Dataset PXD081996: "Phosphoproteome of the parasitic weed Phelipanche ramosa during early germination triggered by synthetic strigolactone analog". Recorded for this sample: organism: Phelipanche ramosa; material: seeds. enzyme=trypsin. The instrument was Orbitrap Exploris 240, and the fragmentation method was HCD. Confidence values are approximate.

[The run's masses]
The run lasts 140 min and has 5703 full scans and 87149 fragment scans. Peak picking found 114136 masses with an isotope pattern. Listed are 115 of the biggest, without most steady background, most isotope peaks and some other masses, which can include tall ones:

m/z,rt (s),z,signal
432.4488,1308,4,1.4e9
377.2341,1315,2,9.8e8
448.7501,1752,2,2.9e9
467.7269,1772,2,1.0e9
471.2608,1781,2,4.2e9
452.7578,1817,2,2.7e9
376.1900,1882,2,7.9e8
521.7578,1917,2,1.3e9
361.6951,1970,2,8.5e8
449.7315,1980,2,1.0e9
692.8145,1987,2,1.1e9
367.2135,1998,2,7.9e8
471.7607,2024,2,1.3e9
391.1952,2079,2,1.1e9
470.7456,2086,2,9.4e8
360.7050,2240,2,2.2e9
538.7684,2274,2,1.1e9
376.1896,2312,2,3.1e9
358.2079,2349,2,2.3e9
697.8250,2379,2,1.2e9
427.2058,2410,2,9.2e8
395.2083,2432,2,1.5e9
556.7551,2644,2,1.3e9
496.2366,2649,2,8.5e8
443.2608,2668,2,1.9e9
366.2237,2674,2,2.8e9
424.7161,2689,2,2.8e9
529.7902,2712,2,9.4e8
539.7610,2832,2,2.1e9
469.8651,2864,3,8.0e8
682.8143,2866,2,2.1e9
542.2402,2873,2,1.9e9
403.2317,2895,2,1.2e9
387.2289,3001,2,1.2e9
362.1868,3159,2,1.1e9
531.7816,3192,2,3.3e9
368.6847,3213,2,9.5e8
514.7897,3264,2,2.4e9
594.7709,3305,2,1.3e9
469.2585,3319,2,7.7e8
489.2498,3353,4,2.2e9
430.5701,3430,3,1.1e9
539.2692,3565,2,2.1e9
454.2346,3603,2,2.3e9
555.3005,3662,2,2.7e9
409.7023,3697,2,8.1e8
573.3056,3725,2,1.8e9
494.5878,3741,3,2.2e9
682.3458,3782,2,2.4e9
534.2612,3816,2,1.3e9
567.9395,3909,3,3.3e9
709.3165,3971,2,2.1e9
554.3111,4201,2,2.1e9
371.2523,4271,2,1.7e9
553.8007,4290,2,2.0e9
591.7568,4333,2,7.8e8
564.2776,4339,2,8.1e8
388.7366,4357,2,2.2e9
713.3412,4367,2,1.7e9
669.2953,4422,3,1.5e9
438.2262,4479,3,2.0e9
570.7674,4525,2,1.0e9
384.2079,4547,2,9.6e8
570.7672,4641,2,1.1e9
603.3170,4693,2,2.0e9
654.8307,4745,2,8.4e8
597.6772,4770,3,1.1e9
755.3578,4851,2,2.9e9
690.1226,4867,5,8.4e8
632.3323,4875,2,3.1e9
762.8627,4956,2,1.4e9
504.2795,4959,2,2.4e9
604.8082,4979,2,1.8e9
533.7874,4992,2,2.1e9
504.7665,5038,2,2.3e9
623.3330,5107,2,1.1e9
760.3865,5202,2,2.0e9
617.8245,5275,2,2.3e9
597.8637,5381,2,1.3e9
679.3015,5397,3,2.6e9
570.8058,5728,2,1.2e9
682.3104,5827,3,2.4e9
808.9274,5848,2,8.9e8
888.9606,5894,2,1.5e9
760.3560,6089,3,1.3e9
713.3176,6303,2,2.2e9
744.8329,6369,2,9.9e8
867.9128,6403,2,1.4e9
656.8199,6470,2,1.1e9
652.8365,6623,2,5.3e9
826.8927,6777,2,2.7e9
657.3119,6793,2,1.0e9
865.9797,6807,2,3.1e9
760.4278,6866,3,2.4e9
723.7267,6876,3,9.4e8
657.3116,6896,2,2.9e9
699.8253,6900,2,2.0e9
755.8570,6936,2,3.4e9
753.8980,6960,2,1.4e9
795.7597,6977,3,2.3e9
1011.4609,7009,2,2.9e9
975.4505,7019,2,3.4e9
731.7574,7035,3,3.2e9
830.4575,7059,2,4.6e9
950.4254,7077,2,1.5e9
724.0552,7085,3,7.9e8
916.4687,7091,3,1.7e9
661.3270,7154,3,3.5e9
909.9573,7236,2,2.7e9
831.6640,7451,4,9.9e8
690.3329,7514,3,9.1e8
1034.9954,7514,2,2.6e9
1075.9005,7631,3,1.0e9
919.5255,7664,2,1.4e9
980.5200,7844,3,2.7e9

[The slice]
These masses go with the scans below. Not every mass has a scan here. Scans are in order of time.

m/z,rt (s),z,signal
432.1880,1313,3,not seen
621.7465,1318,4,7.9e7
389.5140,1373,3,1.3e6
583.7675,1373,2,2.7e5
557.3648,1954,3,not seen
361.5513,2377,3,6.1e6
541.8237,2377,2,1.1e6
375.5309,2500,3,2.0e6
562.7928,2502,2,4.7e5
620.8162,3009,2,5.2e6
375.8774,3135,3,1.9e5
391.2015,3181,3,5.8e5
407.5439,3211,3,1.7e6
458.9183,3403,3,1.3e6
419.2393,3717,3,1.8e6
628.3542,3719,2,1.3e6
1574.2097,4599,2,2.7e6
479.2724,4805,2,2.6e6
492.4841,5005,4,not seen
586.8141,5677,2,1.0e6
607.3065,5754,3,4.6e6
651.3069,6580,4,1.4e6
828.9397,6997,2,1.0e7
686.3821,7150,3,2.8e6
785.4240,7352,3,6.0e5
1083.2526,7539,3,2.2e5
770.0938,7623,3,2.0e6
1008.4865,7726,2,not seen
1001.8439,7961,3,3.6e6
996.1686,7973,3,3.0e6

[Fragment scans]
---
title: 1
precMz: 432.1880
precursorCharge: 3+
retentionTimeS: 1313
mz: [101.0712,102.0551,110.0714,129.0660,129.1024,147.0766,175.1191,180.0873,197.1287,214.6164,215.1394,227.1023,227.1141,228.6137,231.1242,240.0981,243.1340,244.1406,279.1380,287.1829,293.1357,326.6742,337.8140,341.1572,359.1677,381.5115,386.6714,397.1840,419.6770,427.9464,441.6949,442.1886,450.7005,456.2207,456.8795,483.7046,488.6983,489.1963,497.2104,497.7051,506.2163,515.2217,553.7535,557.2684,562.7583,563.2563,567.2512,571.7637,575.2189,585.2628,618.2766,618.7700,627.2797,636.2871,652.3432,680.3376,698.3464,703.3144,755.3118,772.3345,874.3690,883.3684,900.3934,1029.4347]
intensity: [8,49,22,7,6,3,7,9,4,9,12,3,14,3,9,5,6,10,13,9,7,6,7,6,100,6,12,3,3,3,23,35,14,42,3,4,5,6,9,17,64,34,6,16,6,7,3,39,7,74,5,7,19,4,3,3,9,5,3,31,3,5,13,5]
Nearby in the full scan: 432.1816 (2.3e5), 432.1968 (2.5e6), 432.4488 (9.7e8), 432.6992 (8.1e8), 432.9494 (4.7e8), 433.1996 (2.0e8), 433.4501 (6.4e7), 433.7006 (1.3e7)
Fragment matches: 585.2628 y(5), 102.0551 E immonium, 456.2207 y(4), 110.0714 H immonium, 698.3464 y(6), 293.1357 y(5)++, 129.1024 y(1)-H2O, 567.2512 y(5)-H2O, 680.3376 y(6)-H2O, 228.6137 y(4)++
ID: DEGYEIEHDGK isolated at M+3, probability 0.35

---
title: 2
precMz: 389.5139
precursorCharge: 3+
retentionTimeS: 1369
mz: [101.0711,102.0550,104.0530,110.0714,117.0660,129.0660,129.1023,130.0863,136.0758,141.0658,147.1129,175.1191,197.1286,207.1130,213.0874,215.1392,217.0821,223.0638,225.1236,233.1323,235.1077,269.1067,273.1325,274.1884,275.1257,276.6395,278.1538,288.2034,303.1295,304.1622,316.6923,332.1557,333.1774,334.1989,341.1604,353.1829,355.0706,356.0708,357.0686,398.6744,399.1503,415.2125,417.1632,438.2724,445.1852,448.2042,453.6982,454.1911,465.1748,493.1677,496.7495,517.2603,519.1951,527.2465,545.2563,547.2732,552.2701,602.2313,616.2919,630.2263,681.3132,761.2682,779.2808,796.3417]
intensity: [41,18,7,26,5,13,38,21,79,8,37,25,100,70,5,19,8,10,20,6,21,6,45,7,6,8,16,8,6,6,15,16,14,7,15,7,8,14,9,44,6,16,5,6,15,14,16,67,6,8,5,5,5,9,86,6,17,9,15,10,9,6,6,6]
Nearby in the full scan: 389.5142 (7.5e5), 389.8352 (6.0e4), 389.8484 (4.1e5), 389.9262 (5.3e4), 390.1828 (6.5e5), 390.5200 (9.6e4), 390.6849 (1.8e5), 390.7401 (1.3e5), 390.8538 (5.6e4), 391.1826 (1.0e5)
Fragment matches: 454.1911 y(7)-NH3++, 398.6744 y(6)++, 101.0711 Q immonium, 129.1023 y(1)-H2O, 147.1129 y(1), 110.0714 H immonium, 130.0863 y(1)-NH3, 225.1236 b(2)-H2O, 215.1392 a(2), 102.0550 a(1), 552.2701 y(4), 278.1538 y(2), 453.6982 y(7)-H2O++, 332.1557 y(5)-H2O++, 415.2125 y(3), 341.1604 y(5)++, 681.3132 y(5), 276.6395 y(4)++, 104.0530 M immonium, 353.1829 b(3)-H2O, 796.3417 y(6), 519.1951 internal DEHH
ID: ELQDEHHMK, probability 0.99

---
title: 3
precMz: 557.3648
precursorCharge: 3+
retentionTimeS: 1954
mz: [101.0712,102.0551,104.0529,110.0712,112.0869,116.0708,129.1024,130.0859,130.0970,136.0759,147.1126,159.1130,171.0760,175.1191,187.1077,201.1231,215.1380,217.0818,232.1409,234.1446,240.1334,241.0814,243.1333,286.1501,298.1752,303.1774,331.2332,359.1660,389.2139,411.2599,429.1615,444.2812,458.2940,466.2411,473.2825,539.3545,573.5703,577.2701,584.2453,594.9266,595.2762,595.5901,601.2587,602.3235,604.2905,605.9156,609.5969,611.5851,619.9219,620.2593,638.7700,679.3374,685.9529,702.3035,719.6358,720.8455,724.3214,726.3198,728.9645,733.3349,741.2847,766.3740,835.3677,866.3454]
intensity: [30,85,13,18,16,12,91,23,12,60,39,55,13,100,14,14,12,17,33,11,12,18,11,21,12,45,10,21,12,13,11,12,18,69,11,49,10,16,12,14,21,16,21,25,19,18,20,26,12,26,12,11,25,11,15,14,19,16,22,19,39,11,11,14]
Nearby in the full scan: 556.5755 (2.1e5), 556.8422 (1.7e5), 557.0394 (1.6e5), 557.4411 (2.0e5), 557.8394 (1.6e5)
Fragment matches: -
ID: no peptide assigned

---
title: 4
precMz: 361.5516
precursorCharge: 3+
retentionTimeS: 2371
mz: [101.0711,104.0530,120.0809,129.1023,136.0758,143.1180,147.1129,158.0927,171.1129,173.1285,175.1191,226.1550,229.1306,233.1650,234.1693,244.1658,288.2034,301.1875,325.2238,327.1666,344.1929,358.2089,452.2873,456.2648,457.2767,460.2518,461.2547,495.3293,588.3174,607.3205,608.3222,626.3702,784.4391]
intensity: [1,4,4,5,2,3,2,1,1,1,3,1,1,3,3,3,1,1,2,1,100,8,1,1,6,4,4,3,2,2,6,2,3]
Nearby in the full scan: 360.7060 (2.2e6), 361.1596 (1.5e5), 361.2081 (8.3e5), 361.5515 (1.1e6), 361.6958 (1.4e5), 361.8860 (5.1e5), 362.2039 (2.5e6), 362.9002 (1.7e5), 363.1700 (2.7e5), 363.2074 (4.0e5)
Fragment matches: 344.1929 y(7)++, 358.2089 y(4), 457.2767 y(5), 129.1023 y(1)-H2O, 104.0530 M immonium, 143.1180 a(2), 495.3293 b(5), 244.1658 y(2), 784.4391 y(8), 147.1129 y(1), 626.3702 b(6), 325.2238 internal VKP, 588.3174 y(6), 301.1875 y(3), 456.2648 internal KPVM, 226.1550 y(2)-H2O, 171.1129 b(2)
ID: AVKPVMVGGPK, probability 0.99

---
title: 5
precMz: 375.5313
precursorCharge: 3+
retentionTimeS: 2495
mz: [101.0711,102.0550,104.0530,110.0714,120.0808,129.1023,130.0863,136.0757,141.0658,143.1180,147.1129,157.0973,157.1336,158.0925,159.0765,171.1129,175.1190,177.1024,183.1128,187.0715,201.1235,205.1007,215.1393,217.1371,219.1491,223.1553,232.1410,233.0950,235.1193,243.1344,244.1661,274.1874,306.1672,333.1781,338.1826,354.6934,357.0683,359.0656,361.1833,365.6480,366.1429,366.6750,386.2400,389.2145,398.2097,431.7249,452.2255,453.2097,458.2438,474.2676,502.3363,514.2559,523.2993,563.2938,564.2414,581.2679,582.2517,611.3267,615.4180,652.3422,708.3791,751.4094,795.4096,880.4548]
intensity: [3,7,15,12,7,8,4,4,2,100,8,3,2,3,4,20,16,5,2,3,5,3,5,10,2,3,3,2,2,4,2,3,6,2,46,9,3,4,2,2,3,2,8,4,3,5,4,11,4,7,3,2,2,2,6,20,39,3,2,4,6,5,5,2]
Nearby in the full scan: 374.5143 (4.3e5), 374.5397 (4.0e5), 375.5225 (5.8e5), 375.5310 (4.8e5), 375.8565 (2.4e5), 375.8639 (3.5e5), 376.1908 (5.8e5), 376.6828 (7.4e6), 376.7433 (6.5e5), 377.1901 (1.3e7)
Fragment matches: 104.0530 M immonium, 110.0714 H immonium, 217.1371 a(2), 386.2400 y(4), 147.1129 y(1), 129.1023 y(1)-H2O, 102.0550 E immonium, 431.7249 y(8)-H2O++, 201.1235 y(2)-NH3, 751.4094 y(7), 130.0863 y(1)-NH3, 652.3422 y(6), 523.2993 y(5), 880.4548 y(8)
ID: MLEVEHPAAK, probability 0.99

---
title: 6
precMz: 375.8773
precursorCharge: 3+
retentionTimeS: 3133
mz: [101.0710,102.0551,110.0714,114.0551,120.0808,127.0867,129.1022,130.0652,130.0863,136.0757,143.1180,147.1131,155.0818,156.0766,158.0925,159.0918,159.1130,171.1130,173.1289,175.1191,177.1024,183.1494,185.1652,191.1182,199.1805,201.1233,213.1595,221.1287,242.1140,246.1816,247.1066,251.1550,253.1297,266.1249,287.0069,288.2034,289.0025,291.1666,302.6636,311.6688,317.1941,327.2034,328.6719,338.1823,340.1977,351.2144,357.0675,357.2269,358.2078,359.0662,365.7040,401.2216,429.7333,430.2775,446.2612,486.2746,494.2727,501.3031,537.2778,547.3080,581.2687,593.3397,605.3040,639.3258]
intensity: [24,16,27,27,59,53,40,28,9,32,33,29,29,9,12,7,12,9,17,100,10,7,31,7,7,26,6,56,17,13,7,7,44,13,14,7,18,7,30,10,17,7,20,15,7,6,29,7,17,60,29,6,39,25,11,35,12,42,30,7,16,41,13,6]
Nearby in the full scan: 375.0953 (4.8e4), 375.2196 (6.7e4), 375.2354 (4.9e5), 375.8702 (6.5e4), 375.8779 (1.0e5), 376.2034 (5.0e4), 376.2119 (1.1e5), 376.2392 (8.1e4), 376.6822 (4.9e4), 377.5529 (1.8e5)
Fragment matches: 175.1191 y(1), 127.0867 a(2), 593.3397 y(5), 429.7333 y(8)++, 486.2746 y(9)++, 136.0757 Y immonium, 155.0818 b(2), 365.7040 y(6)++, 110.0714 H immonium, 430.2775 y(4), 317.1941 y(3), 266.1249 internal GAH, 158.0925 y(1)-NH3, 401.2216 y(7)++, 639.3258 internal PIGAHY
ID: GPIGAHYLAAR, probability 0.99

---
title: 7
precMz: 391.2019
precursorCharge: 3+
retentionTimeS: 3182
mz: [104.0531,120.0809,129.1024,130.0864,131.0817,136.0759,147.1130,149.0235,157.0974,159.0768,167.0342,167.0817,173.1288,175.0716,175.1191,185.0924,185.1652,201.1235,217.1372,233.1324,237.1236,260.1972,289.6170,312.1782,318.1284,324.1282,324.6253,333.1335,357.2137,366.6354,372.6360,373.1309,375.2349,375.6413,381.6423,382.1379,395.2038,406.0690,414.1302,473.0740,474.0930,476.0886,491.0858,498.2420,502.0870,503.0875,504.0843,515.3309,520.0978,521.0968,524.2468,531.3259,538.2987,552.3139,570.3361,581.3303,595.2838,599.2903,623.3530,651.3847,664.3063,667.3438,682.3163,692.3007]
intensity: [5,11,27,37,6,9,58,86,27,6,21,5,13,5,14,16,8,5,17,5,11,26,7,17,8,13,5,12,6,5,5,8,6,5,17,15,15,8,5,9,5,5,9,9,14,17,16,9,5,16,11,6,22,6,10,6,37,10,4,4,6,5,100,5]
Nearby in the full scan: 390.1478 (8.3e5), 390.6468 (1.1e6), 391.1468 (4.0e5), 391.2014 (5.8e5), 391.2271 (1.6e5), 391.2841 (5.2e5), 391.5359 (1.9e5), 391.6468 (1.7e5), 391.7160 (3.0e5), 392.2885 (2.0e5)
Fragment matches: 312.1782 y(2), 175.1191 y(1), 599.2903 y(5), 498.2420 y(4), 104.0531 M immonium, 233.1324 a(2)
ID: M(ox)LVNVTADHR, probability 0.90

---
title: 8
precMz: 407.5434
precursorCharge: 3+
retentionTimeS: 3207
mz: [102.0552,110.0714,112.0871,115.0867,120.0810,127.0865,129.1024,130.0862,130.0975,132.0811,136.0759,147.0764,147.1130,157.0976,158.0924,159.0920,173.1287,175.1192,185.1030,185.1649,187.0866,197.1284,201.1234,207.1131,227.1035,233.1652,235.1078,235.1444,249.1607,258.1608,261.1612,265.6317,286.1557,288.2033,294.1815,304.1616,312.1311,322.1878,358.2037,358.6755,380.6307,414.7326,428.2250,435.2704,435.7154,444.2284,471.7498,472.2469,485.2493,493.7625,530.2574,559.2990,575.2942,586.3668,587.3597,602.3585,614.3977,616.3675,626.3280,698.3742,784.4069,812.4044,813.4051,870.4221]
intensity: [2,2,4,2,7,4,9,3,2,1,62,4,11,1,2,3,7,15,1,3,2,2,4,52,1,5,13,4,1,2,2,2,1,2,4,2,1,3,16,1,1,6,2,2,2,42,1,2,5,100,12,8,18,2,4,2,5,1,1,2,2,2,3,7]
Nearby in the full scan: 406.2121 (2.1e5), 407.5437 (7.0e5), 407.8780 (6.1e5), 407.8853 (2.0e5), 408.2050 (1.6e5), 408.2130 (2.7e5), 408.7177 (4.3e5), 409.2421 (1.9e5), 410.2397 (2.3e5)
Fragment matches: 493.7625 y(8)++, 136.0759 Y immonium, 207.1131 a(2), 444.2284 y(7)++, 575.2942 y(9)++, 358.2037 y(5)++, 175.1192 y(1), 235.1078 b(2), 129.1024 internal VG-CO, 559.2990 y(4), 870.4221 y(7)-NH3, 485.2493 y(8)-NH3++, 112.0871 R-NH3 immonium, 813.4051 y(6)-NH3, 159.0920 W immonium, 158.0924 y(1)-NH3, 428.2250 internal VGDR, 698.3742 y(5)-NH3, 435.7154 y(7)-NH3++, 157.0976 internal VG
ID: AYVGDRPTWR, probability 0.99

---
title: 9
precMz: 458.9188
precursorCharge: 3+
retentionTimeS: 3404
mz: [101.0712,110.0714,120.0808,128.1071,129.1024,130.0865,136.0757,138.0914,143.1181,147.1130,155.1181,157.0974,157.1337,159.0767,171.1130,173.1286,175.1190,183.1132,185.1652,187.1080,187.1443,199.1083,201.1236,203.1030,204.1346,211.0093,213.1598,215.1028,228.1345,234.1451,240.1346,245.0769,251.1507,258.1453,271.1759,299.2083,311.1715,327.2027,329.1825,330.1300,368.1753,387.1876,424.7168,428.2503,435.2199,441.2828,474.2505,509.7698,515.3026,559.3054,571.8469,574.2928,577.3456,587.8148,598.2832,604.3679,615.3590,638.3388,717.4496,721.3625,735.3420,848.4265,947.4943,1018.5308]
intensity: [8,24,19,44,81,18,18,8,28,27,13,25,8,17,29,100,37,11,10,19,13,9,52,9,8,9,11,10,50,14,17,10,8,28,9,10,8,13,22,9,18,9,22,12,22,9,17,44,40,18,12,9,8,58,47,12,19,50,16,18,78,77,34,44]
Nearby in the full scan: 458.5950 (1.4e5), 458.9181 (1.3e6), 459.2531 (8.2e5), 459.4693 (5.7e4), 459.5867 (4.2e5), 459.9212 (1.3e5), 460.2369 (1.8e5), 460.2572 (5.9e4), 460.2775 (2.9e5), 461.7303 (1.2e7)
Fragment matches: 173.1286 a(2), 129.1024 y(1)-H2O, 735.3420 y(6), 848.4265 y(7), 587.8148 y(11)++, 201.1236 b(2), 638.3388 y(12)++, 598.2832 y(5), 509.7698 y(9)++, 1018.5308 y(9), 171.1130 internal GI, 143.1181 internal GI-CO, 258.1453 b(3), 147.1130 y(1), 157.0974 internal GV, 110.0714 H immonium, 435.2199 y(4), 424.7168 y(7)++, 130.0865 y(1)-NH3, 136.0757 Y immonium, 559.3054 y(10)++, 368.1753 y(6)++, 159.0767 internal TG, 240.1346 b(3)-H2O, 234.1451 y(2), 327.2027 internal GVGI, 183.1132 b(2)-H2O, 251.1507 internal LH
ID: VTGVGILHYSNSK, probability 0.99

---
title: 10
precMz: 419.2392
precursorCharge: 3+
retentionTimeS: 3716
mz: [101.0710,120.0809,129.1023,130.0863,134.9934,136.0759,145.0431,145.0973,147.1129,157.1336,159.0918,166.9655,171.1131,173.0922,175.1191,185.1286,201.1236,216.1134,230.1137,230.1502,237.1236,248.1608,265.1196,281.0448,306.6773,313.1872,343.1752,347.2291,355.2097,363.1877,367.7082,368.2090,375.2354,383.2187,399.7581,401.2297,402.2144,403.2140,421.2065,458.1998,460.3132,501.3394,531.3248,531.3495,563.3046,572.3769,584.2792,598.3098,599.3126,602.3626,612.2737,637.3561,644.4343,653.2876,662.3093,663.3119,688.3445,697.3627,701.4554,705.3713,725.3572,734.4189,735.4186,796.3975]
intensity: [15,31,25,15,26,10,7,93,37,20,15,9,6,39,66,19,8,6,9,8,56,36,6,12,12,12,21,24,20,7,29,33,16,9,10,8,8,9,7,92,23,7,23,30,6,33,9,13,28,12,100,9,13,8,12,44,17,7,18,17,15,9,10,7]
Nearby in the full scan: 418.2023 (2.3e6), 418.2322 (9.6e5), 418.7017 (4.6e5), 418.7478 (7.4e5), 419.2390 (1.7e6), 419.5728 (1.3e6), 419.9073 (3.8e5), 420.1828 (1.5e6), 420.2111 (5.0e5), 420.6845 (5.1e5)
Fragment matches: 612.2737 b(6), 458.1998 b(4), 147.1129 y(1), 248.1608 y(2), 531.3495 y(5), 129.1023 y(1)-H2O, 347.2291 y(3), 460.3132 y(4), 343.1752 b(3), 701.4554 y(7), 725.3572 b(7), 130.0863 y(1)-NH3, 644.4343 y(6), 399.7581 y(8)++, 584.2792 a(6), 230.1502 y(2)-H2O, 697.3627 a(7), 796.3975 b(8)
ID: RGEDPGLALVTK, probability 0.99

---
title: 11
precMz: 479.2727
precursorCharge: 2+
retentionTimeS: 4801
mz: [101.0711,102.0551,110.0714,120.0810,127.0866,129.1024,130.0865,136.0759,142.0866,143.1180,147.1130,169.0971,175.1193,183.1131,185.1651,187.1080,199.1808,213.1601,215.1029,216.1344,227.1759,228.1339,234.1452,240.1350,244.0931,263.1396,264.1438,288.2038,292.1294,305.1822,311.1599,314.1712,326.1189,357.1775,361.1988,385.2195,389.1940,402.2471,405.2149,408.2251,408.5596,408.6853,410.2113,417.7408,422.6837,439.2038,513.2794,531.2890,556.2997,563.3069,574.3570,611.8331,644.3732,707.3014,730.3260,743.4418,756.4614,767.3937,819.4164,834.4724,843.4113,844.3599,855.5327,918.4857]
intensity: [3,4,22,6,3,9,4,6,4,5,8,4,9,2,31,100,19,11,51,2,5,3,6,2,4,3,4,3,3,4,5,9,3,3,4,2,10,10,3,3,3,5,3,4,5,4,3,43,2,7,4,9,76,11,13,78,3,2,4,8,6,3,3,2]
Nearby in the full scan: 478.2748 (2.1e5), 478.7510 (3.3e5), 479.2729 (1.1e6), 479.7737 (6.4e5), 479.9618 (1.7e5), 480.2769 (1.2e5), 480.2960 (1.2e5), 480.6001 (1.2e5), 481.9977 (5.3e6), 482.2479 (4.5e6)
Fragment matches: 187.1080 a(2), 743.4418 y(6), 644.3732 y(5), 215.1029 b(2), 531.2890 y(4), 185.1651 internal VL-CO, 213.1601 internal VL, 402.2471 y(3), 314.1712 b(3), 175.1193 y(1), 244.0931 internal EN, 102.0551 E immonium, 228.1339 internal NL, 357.1775 internal LEN, 513.2794 y(4)-H2O, 288.2038 y(2), 556.2997 b(5), 385.2195 y(3)-NH3
ID: DVVLENLR, probability 0.99

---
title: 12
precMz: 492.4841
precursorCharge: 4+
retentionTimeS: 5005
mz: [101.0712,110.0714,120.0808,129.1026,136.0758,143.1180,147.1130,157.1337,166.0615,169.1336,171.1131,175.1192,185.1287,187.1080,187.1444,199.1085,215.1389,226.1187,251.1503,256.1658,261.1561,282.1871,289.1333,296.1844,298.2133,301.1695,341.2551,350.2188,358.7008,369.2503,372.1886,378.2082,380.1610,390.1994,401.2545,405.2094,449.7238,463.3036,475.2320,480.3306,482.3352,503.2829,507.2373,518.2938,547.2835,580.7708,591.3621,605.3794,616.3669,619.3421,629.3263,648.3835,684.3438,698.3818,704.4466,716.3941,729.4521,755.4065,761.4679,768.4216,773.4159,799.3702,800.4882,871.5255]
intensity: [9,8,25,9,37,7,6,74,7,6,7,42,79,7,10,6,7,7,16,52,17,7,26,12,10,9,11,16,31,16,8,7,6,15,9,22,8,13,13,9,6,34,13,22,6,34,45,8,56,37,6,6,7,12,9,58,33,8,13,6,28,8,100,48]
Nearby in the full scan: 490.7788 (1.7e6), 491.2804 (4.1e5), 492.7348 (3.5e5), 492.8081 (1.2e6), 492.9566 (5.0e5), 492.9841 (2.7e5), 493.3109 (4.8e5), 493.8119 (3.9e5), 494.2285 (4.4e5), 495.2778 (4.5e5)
Fragment matches: 175.1192 y(1), 136.0758 Y immonium, 580.7708 y(9)++, 120.0808 F immonium, 507.2373 y(8)++, 449.7238 y(7)++, 110.0714 H immonium, 799.3702 y(6), 684.3438 y(5), 547.2835 y(4)
ID: TGGLYDTVFDVDHDKER, probability 0.90

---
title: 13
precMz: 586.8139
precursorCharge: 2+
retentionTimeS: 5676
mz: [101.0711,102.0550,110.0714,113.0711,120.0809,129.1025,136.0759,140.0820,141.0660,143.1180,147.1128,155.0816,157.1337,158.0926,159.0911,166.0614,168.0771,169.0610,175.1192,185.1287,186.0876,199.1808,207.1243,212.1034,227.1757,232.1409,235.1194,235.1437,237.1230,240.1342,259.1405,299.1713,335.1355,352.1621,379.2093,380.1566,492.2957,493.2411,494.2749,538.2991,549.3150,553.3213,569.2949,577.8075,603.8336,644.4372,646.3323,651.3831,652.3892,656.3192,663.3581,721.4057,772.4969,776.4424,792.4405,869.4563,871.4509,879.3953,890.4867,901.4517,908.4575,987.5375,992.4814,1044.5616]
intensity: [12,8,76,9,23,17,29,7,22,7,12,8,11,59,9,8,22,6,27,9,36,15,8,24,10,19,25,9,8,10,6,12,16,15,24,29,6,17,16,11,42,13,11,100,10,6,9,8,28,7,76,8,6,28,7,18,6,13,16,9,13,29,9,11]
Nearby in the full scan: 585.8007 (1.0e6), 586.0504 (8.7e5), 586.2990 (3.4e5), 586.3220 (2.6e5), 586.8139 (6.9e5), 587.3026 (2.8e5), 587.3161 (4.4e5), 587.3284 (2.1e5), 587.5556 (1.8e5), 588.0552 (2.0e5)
Fragment matches: 577.8075 prec-H2O++, 663.3581 y(6), 158.0926 a(2), 549.3150 y(5), 186.0876 b(2), 987.5375 y(9), 380.1566 b(4)-NH3, 776.4424 y(7), 175.1192 y(1), 379.2093 y(3), 212.1034 internal PN, 120.0809 F immonium, 168.0771 b(2)-H2O, 232.1409 y(2), 493.2411 b(5)-NH3, 494.2749 y(9)++, 890.4867 y(8), 101.0711 a(1), 1044.5616 y(10), 646.3323 y(6)-NH3, 155.0816 internal GP, 169.0610 b(2)-NH3, 492.2957 y(4)
ID: QGPNLNGLFGR, probability 0.99

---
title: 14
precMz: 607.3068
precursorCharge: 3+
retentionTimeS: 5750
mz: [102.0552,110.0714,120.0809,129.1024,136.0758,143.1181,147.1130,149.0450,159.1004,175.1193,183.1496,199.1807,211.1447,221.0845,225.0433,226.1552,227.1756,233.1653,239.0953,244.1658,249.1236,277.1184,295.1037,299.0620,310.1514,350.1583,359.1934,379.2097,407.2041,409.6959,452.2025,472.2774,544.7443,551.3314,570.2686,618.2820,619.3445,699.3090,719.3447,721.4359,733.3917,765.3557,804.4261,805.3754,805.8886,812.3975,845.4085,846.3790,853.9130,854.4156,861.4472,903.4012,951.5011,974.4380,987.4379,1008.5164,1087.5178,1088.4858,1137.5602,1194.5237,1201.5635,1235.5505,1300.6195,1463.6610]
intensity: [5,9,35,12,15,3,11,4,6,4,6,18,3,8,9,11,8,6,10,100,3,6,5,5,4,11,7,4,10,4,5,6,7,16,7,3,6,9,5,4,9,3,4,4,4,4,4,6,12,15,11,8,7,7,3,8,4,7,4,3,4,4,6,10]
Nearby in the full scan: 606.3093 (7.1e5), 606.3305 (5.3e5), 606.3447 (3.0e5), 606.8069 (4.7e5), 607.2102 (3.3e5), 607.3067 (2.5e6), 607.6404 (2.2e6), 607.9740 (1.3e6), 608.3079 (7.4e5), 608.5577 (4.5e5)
Fragment matches: 244.1658 y(2), 120.0809 F immonium, 854.4156 y(15)++ iso1, 136.0758 Y immonium, 853.9130 y(15)++, 129.1024 y(1)-H2O, 147.1130 y(1), 861.4472 y(8), 226.1552 y(2)-H2O, 407.2041 internal PTAH, 699.3090 internal PTAHYE, 110.0714 H immonium, 733.3917 y(6), 1008.5164 y(9), 570.2686 internal PTAHY, 359.1934 y(3), 277.1184 internal EF, 183.1496 a(2), 619.3445 y(5), 472.2774 y(4), 1300.6195 y(11), 102.0552 E immonium, 719.3447 y(12)++, 1201.5635 b(11), 1137.5602 y(10), 812.3975 b(7), 1087.5178 b(10), 804.4261 y(7), 310.1514 internal TAH, 211.1447 b(2), 249.1236 internal EF-CO
ID: IPTAHYEFGANFIDPK, probability 0.99

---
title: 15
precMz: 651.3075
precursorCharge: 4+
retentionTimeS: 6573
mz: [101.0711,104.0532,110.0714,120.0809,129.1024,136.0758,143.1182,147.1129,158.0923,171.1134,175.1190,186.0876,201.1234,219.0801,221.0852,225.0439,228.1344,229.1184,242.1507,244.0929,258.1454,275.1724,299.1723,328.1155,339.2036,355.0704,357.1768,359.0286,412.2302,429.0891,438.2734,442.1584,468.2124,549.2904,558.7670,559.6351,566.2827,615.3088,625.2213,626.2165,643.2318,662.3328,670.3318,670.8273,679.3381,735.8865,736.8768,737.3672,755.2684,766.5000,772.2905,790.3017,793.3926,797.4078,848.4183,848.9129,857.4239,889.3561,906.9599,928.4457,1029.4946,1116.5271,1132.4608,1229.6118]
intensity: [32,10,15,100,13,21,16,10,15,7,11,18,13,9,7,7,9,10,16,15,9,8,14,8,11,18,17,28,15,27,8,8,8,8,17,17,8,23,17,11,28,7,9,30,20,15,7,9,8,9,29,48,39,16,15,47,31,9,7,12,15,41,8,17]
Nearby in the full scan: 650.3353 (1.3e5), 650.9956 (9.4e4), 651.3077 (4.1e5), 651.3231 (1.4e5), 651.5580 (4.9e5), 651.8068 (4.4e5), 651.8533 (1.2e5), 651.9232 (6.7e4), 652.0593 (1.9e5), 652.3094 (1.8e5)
Fragment matches: 120.0809 F immonium, 790.3017 b(8), 848.9129 y(14)-NH3++, 1116.5271 y(9), 793.3926 y(13)++, 101.0711 Q immonium, 857.4239 y(14)++, 670.8273 y(11)-NH3++, 772.2905 b(8)-H2O, 643.2318 b(7), 615.3088 y(10)++, 679.3381 y(11)++, 558.7670 y(9)++, 625.2213 b(7)-H2O, 1229.6118 y(10), 357.1768 internal QDI, 242.1507 internal IQ, 797.4078 y(6), 1029.4946 y(8), 848.4183 y(14)-H2O++, 735.8865 y(12)++, 244.0929 internal QD, 110.0714 H immonium, 412.2302 y(3), 201.1234 internal IS, 129.1024 y(1)-H2O, 928.4457 y(7), 147.1129 y(1), 104.0532 M immonium, 229.1184 internal DI, 258.1454 y(2)-NH3, 670.3318 y(11)-H2O++, 228.1344 internal VQ, 275.1724 y(2), 328.1155 b(3), 549.2904 y(4), 442.1584 b(4), 1132.4608 b(11), 906.9599 y(15)++
ID: N(deam)PDNGGSFVQDIQISTMFTHHQK, probability 0.70; alternatively NPDN(deam)GGSFVQDIQISTMFTHHQK, probability 0.25
Same sequence; the site is what is uncertain.

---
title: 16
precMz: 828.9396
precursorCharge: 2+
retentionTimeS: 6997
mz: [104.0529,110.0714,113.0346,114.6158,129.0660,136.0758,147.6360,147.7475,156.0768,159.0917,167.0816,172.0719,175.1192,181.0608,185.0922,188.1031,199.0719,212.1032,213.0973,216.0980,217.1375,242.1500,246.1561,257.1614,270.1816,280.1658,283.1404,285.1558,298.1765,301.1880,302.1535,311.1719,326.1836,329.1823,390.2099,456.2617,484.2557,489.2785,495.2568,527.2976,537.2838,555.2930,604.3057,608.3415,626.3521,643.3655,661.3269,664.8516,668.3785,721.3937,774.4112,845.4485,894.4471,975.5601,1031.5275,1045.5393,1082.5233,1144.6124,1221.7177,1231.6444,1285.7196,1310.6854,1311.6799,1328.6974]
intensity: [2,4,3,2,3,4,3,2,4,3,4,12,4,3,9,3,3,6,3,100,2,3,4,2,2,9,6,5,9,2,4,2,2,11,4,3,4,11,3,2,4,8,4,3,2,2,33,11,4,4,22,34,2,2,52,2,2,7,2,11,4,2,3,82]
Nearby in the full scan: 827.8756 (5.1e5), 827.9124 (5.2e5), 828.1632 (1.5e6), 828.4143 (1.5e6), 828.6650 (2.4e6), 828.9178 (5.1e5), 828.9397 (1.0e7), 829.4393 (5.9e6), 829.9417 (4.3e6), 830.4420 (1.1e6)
Fragment matches: 216.0980 b(2), 1328.6974 y(12), 1031.5275 y(9), 845.4485 y(8), 661.3269 y(6), 774.4112 y(7), 489.2785 y(4), 1231.6444 y(11), 664.8516 y(12)++, 329.1823 b(3), 280.1658 internal IPS-H2O, 298.1765 internal IPS, 185.0922 internal PS, 555.2930 internal PSIWA, 1144.6124 y(10), 175.1192 y(1), 484.2557 internal PSIW, 604.3057 y(5), 167.0816 internal PS-H2O, 390.2099 y(3), 668.3785 internal PSIWAI, 721.3937 y(13)++, 188.1031 a(2), 242.1500 internal AIG, 199.0719 b(2)-NH3, 1311.6799 y(12)-NH3, 159.0917 W immonium, 495.2568 b(5)-H2O, 608.3415 b(6)-H2O, 626.3521 b(6), 311.1719 b(3)-H2O, 1310.6854 y(12)-H2O, 301.1880 a(3)
ID: TNIPSIWAIGDVTNR, probability 0.99

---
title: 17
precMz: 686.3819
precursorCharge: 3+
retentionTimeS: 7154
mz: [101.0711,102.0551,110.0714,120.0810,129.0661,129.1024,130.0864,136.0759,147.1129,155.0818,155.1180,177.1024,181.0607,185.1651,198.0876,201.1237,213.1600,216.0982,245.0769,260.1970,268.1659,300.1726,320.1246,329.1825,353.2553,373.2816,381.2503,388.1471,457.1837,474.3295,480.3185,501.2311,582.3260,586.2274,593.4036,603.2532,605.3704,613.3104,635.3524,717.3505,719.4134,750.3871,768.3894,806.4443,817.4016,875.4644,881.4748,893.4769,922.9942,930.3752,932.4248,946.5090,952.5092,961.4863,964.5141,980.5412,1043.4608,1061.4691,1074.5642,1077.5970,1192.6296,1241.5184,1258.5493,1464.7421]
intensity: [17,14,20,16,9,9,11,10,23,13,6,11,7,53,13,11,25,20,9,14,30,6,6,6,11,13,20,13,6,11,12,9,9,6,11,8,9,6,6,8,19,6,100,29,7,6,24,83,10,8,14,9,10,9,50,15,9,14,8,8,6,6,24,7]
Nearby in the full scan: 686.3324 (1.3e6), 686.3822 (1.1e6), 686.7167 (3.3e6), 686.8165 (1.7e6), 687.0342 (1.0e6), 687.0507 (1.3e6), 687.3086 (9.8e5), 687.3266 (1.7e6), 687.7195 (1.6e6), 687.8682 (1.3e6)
Fragment matches: -
ID: no confident match

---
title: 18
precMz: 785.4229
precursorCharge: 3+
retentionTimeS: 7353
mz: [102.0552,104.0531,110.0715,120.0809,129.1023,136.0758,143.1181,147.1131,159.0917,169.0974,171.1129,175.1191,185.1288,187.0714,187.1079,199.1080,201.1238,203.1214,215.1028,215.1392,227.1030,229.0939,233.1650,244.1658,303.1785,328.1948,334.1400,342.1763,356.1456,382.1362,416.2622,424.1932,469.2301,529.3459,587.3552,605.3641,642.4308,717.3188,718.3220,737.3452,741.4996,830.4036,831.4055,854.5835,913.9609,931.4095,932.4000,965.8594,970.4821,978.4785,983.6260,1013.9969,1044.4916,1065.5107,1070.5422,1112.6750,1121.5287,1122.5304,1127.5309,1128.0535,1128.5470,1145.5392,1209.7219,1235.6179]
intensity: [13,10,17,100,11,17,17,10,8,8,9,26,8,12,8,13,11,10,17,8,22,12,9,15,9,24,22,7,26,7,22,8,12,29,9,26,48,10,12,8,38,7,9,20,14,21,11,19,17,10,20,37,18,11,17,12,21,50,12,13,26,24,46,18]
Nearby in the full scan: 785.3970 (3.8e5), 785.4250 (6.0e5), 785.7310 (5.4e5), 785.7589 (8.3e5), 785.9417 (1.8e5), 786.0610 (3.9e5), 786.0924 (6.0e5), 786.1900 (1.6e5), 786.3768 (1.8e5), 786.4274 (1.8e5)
Fragment matches: 120.0809 F immonium, 642.4308 y(5), 1209.7219 y(10), 741.4996 y(6), 529.3459 y(4), 356.1456 internal PEE, 175.1191 y(1), 605.3641 y(10)++, 1145.5392 b(10), 416.2622 y(3), 227.1030 internal PE, 931.4095 b(8), 983.6260 y(8), 854.5835 y(7), 1044.4916 b(9), 110.0715 H immonium, 102.0552 E immonium, 199.1080 internal TP, 1112.6750 y(9), 1127.5309 b(10)-H2O, 469.2301 internal PEEL, 171.1129 internal TP-CO, 303.1785 y(2), 424.1932 b(4), 159.0917 W immonium, 215.1392 internal LT
ID: GTHQWSSFLTPEELVLILQR, probability 0.99
Apparently also in the isolation window: DAFLGSFLYEYSR (2+), giving 187.0714 b(2), 334.1400 b(3), 717.3188 y(5), 830.4036 y(6), 1121.5287 y(9)

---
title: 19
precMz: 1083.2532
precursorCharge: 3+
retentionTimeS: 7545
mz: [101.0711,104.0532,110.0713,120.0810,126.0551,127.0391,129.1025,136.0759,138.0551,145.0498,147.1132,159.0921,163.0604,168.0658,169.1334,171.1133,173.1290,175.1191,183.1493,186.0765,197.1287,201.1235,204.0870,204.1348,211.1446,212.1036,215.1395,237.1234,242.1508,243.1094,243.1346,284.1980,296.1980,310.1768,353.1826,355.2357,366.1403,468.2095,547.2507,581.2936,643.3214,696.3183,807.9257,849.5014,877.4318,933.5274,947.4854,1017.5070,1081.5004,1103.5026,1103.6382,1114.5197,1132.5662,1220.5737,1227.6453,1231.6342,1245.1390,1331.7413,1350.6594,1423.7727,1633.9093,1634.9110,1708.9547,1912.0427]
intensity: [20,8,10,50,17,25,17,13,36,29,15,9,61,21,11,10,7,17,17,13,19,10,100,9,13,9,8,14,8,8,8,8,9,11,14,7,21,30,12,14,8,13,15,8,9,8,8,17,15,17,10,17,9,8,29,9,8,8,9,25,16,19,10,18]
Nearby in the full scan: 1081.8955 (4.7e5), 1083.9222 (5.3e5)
Fragment matches: -
ID: not identified

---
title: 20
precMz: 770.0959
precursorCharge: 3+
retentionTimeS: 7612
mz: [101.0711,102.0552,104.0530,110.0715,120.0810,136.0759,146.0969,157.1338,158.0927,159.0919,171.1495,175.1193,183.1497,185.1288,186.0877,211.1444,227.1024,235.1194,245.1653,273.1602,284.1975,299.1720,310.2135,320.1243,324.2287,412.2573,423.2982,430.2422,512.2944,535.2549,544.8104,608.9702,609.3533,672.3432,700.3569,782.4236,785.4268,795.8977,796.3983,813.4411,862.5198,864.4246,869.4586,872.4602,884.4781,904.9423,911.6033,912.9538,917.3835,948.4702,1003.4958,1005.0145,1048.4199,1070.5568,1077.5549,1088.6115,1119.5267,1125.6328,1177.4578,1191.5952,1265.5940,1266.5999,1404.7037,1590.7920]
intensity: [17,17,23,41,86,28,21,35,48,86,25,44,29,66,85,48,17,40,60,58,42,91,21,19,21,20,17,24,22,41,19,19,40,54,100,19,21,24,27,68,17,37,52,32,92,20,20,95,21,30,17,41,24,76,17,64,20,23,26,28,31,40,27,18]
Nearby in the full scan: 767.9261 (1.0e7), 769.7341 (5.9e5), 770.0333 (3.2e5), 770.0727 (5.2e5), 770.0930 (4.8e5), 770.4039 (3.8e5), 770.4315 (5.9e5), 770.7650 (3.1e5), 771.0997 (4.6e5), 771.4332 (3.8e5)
Fragment matches: 700.3569 y(6), 884.4781 y(8), 159.0919 W immonium, 120.0810 F immonium, 1070.5568 y(9), 813.4411 y(7), 211.1444 b(2), 158.0927 y(1)-NH3, 175.1193 y(1), 110.0715 H immonium, 183.1497 a(2), 1125.6328 b(10), 104.0530 M immonium, 512.2944 y(4), 324.2287 b(3), 310.2135 internal PIV, 423.2982 b(4), 102.0552 E immonium
ID: LPIVFVVENNLWAIGMSHLR, probability 0.99

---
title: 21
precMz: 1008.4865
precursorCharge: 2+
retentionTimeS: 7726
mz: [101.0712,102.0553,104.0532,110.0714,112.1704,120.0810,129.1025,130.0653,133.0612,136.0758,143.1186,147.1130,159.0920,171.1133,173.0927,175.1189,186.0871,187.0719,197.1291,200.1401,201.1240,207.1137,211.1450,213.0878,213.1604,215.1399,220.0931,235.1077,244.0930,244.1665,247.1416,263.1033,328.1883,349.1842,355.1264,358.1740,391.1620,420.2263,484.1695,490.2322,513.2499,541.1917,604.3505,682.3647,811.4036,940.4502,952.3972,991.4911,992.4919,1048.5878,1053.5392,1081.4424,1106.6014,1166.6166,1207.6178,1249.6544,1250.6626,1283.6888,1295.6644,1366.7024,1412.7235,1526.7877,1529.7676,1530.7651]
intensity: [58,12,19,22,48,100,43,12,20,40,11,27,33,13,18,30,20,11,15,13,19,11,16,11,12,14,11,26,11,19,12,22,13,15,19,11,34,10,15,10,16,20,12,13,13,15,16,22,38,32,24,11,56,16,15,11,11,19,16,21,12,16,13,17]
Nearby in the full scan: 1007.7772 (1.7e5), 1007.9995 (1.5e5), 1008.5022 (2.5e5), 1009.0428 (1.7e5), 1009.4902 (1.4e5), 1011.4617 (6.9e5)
Fragment matches: 120.0810 F immonium, 101.0712 Q immonium, 129.1025 y(1)-H2O, 136.0758 Y immonium, 147.1130 y(1), 1053.5392 y(9), 1366.7024 y(12), 104.0532 M immonium, 173.0927 b(2), 1530.7651 y(13) iso1, 1166.6166 y(10), 1295.6644 y(11), 940.4502 y(8), 811.4036 y(7), 682.3647 y(6), 1529.7676 y(13), 102.0553 E immonium, 358.1740 b(4)
ID: ATGQEYAELLEEFMSAVK, probability 0.99

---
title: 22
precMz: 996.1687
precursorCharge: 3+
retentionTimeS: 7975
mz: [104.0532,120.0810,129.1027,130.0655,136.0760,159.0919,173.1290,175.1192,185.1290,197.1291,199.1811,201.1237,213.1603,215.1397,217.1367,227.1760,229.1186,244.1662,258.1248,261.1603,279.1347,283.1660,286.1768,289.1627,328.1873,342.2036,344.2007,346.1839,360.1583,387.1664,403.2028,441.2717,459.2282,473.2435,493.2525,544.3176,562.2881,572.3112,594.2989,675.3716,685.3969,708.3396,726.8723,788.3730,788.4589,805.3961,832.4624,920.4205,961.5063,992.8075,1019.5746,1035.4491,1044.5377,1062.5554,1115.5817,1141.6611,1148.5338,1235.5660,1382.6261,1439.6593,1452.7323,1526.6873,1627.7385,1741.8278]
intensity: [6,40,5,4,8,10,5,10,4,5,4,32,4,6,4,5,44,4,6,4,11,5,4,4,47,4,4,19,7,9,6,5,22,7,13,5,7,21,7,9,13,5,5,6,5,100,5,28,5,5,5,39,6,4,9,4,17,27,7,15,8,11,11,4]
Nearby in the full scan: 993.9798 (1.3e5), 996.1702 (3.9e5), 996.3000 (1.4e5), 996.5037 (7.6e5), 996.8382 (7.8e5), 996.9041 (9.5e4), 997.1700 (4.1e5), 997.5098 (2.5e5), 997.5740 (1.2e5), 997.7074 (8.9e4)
Fragment matches: 805.3961 y(7), 328.1873 b(3), 229.1186 b(2), 120.0810 F immonium, 1035.4491 y(9), 201.1237 a(2), 920.4205 y(8), 1235.5660 y(11), 459.2282 b(4), 572.3112 b(5), 346.1839 y(3), 1148.5338 y(10), 1439.6593 y(13), 685.3969 b(6), 493.2525 y(4), 1526.6873 y(14), 1627.7385 y(15), 175.1192 y(1), 1115.5817 b(10)-H2O, 1382.6261 y(12), 594.2989 y(5), 403.2028 y(7)++, 788.3730 y(7)-NH3, 215.1397 internal LT, 1044.5377 b(9)-H2O, 104.0532 M immonium, 832.4624 b(7), 544.3176 a(5), 197.1291 internal LT-H2O, 961.5063 b(8), 708.3396 y(6), 227.1760 internal LL, 185.1290 internal AL, 289.1627 y(2), 344.2007 internal LVM, 1062.5554 b(9), 286.1768 internal TAL, 199.1811 internal LL-CO, 261.1603 internal LF, 213.1603 internal LV
ID: DLVMLLFETALLTSGFSLDDPNTFGNR, probability 0.99

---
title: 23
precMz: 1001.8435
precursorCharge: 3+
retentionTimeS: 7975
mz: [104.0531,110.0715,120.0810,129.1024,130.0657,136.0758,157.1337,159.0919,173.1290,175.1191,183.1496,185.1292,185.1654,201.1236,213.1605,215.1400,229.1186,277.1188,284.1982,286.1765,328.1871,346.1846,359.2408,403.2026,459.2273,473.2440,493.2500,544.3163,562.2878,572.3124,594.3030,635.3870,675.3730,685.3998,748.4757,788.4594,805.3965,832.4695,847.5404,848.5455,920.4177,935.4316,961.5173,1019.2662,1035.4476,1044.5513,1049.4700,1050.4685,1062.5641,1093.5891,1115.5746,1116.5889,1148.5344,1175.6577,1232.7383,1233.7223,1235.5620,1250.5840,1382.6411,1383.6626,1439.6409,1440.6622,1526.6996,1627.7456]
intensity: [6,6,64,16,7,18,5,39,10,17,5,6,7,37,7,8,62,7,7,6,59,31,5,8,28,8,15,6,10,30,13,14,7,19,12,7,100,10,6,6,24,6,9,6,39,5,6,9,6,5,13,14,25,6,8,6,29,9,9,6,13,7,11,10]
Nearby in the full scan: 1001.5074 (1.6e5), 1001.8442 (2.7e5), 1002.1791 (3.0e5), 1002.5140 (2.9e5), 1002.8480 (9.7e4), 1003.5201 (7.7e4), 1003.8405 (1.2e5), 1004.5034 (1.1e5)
Fragment matches: 805.3965 y(7), 120.0810 F immonium, 229.1186 b(2), 328.1871 b(3), 1035.4476 y(9), 201.1236 a(2), 346.1846 y(3), 1235.5620 y(11), 1148.5344 y(10), 920.4177 y(8), 175.1191 y(1), 493.2500 y(4), 594.3030 y(5), 1439.6409 y(13), 1526.6996 y(14), 1627.7456 y(15), 1382.6411 y(12), 215.1400 internal LT, 403.2026 y(7)++, 277.1188 internal FE, 213.1605 internal LV, 185.1654 internal LV-CO, 286.1765 internal TAL, 104.0531 M immonium, 185.1292 internal AL, 157.1337 internal AL-CO
ID: DLVM(ox)LLFETALLTSGFSLDDPNTFGNR isolated at M+1, probability 0.90

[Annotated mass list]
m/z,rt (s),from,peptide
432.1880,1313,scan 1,DEGYEIEHDGK isolated at M+3 (only a guess)
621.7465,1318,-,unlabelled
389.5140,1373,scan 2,ELQDEHHMK
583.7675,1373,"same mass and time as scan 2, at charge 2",ELQDEHHMK
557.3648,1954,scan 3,unlabelled
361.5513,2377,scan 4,AVKPVMVGGPK
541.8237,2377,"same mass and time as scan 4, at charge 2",AVKPVMVGGPK
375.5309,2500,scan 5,MLEVEHPAAK
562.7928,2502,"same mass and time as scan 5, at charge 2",MLEVEHPAAK
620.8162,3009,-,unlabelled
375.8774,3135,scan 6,GPIGAHYLAAR
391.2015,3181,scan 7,M(ox)LVNVTADHR
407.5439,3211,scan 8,AYVGDRPTWR
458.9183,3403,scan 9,VTGVGILHYSNSK
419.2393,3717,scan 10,RGEDPGLALVTK
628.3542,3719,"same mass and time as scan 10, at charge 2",RGEDPGLALVTK
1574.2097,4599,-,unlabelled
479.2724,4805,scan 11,DVVLENLR
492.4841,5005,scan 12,TGGLYDTVFDVDHDKER
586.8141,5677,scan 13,QGPNLNGLFGR
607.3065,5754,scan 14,IPTAHYEFGANFIDPK
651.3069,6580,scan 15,N(deam)PDNGGSFVQDIQISTMFTHHQK (site uncertain)
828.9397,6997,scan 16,TNIPSIWAIGDVTNR
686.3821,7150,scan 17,unlabelled
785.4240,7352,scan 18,GTHQWSSFLTPEELVLILQR
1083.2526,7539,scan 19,unlabelled
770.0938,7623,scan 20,LPIVFVVENNLWAIGMSHLR
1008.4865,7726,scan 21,ATGQEYAELLEEFMSAVK
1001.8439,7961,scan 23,DLVM(ox)LLFETALLTSGFSLDDPNTFGNR isolated at M+1
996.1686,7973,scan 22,DLVMLLFETALLTSGFSLDDPNTFGNR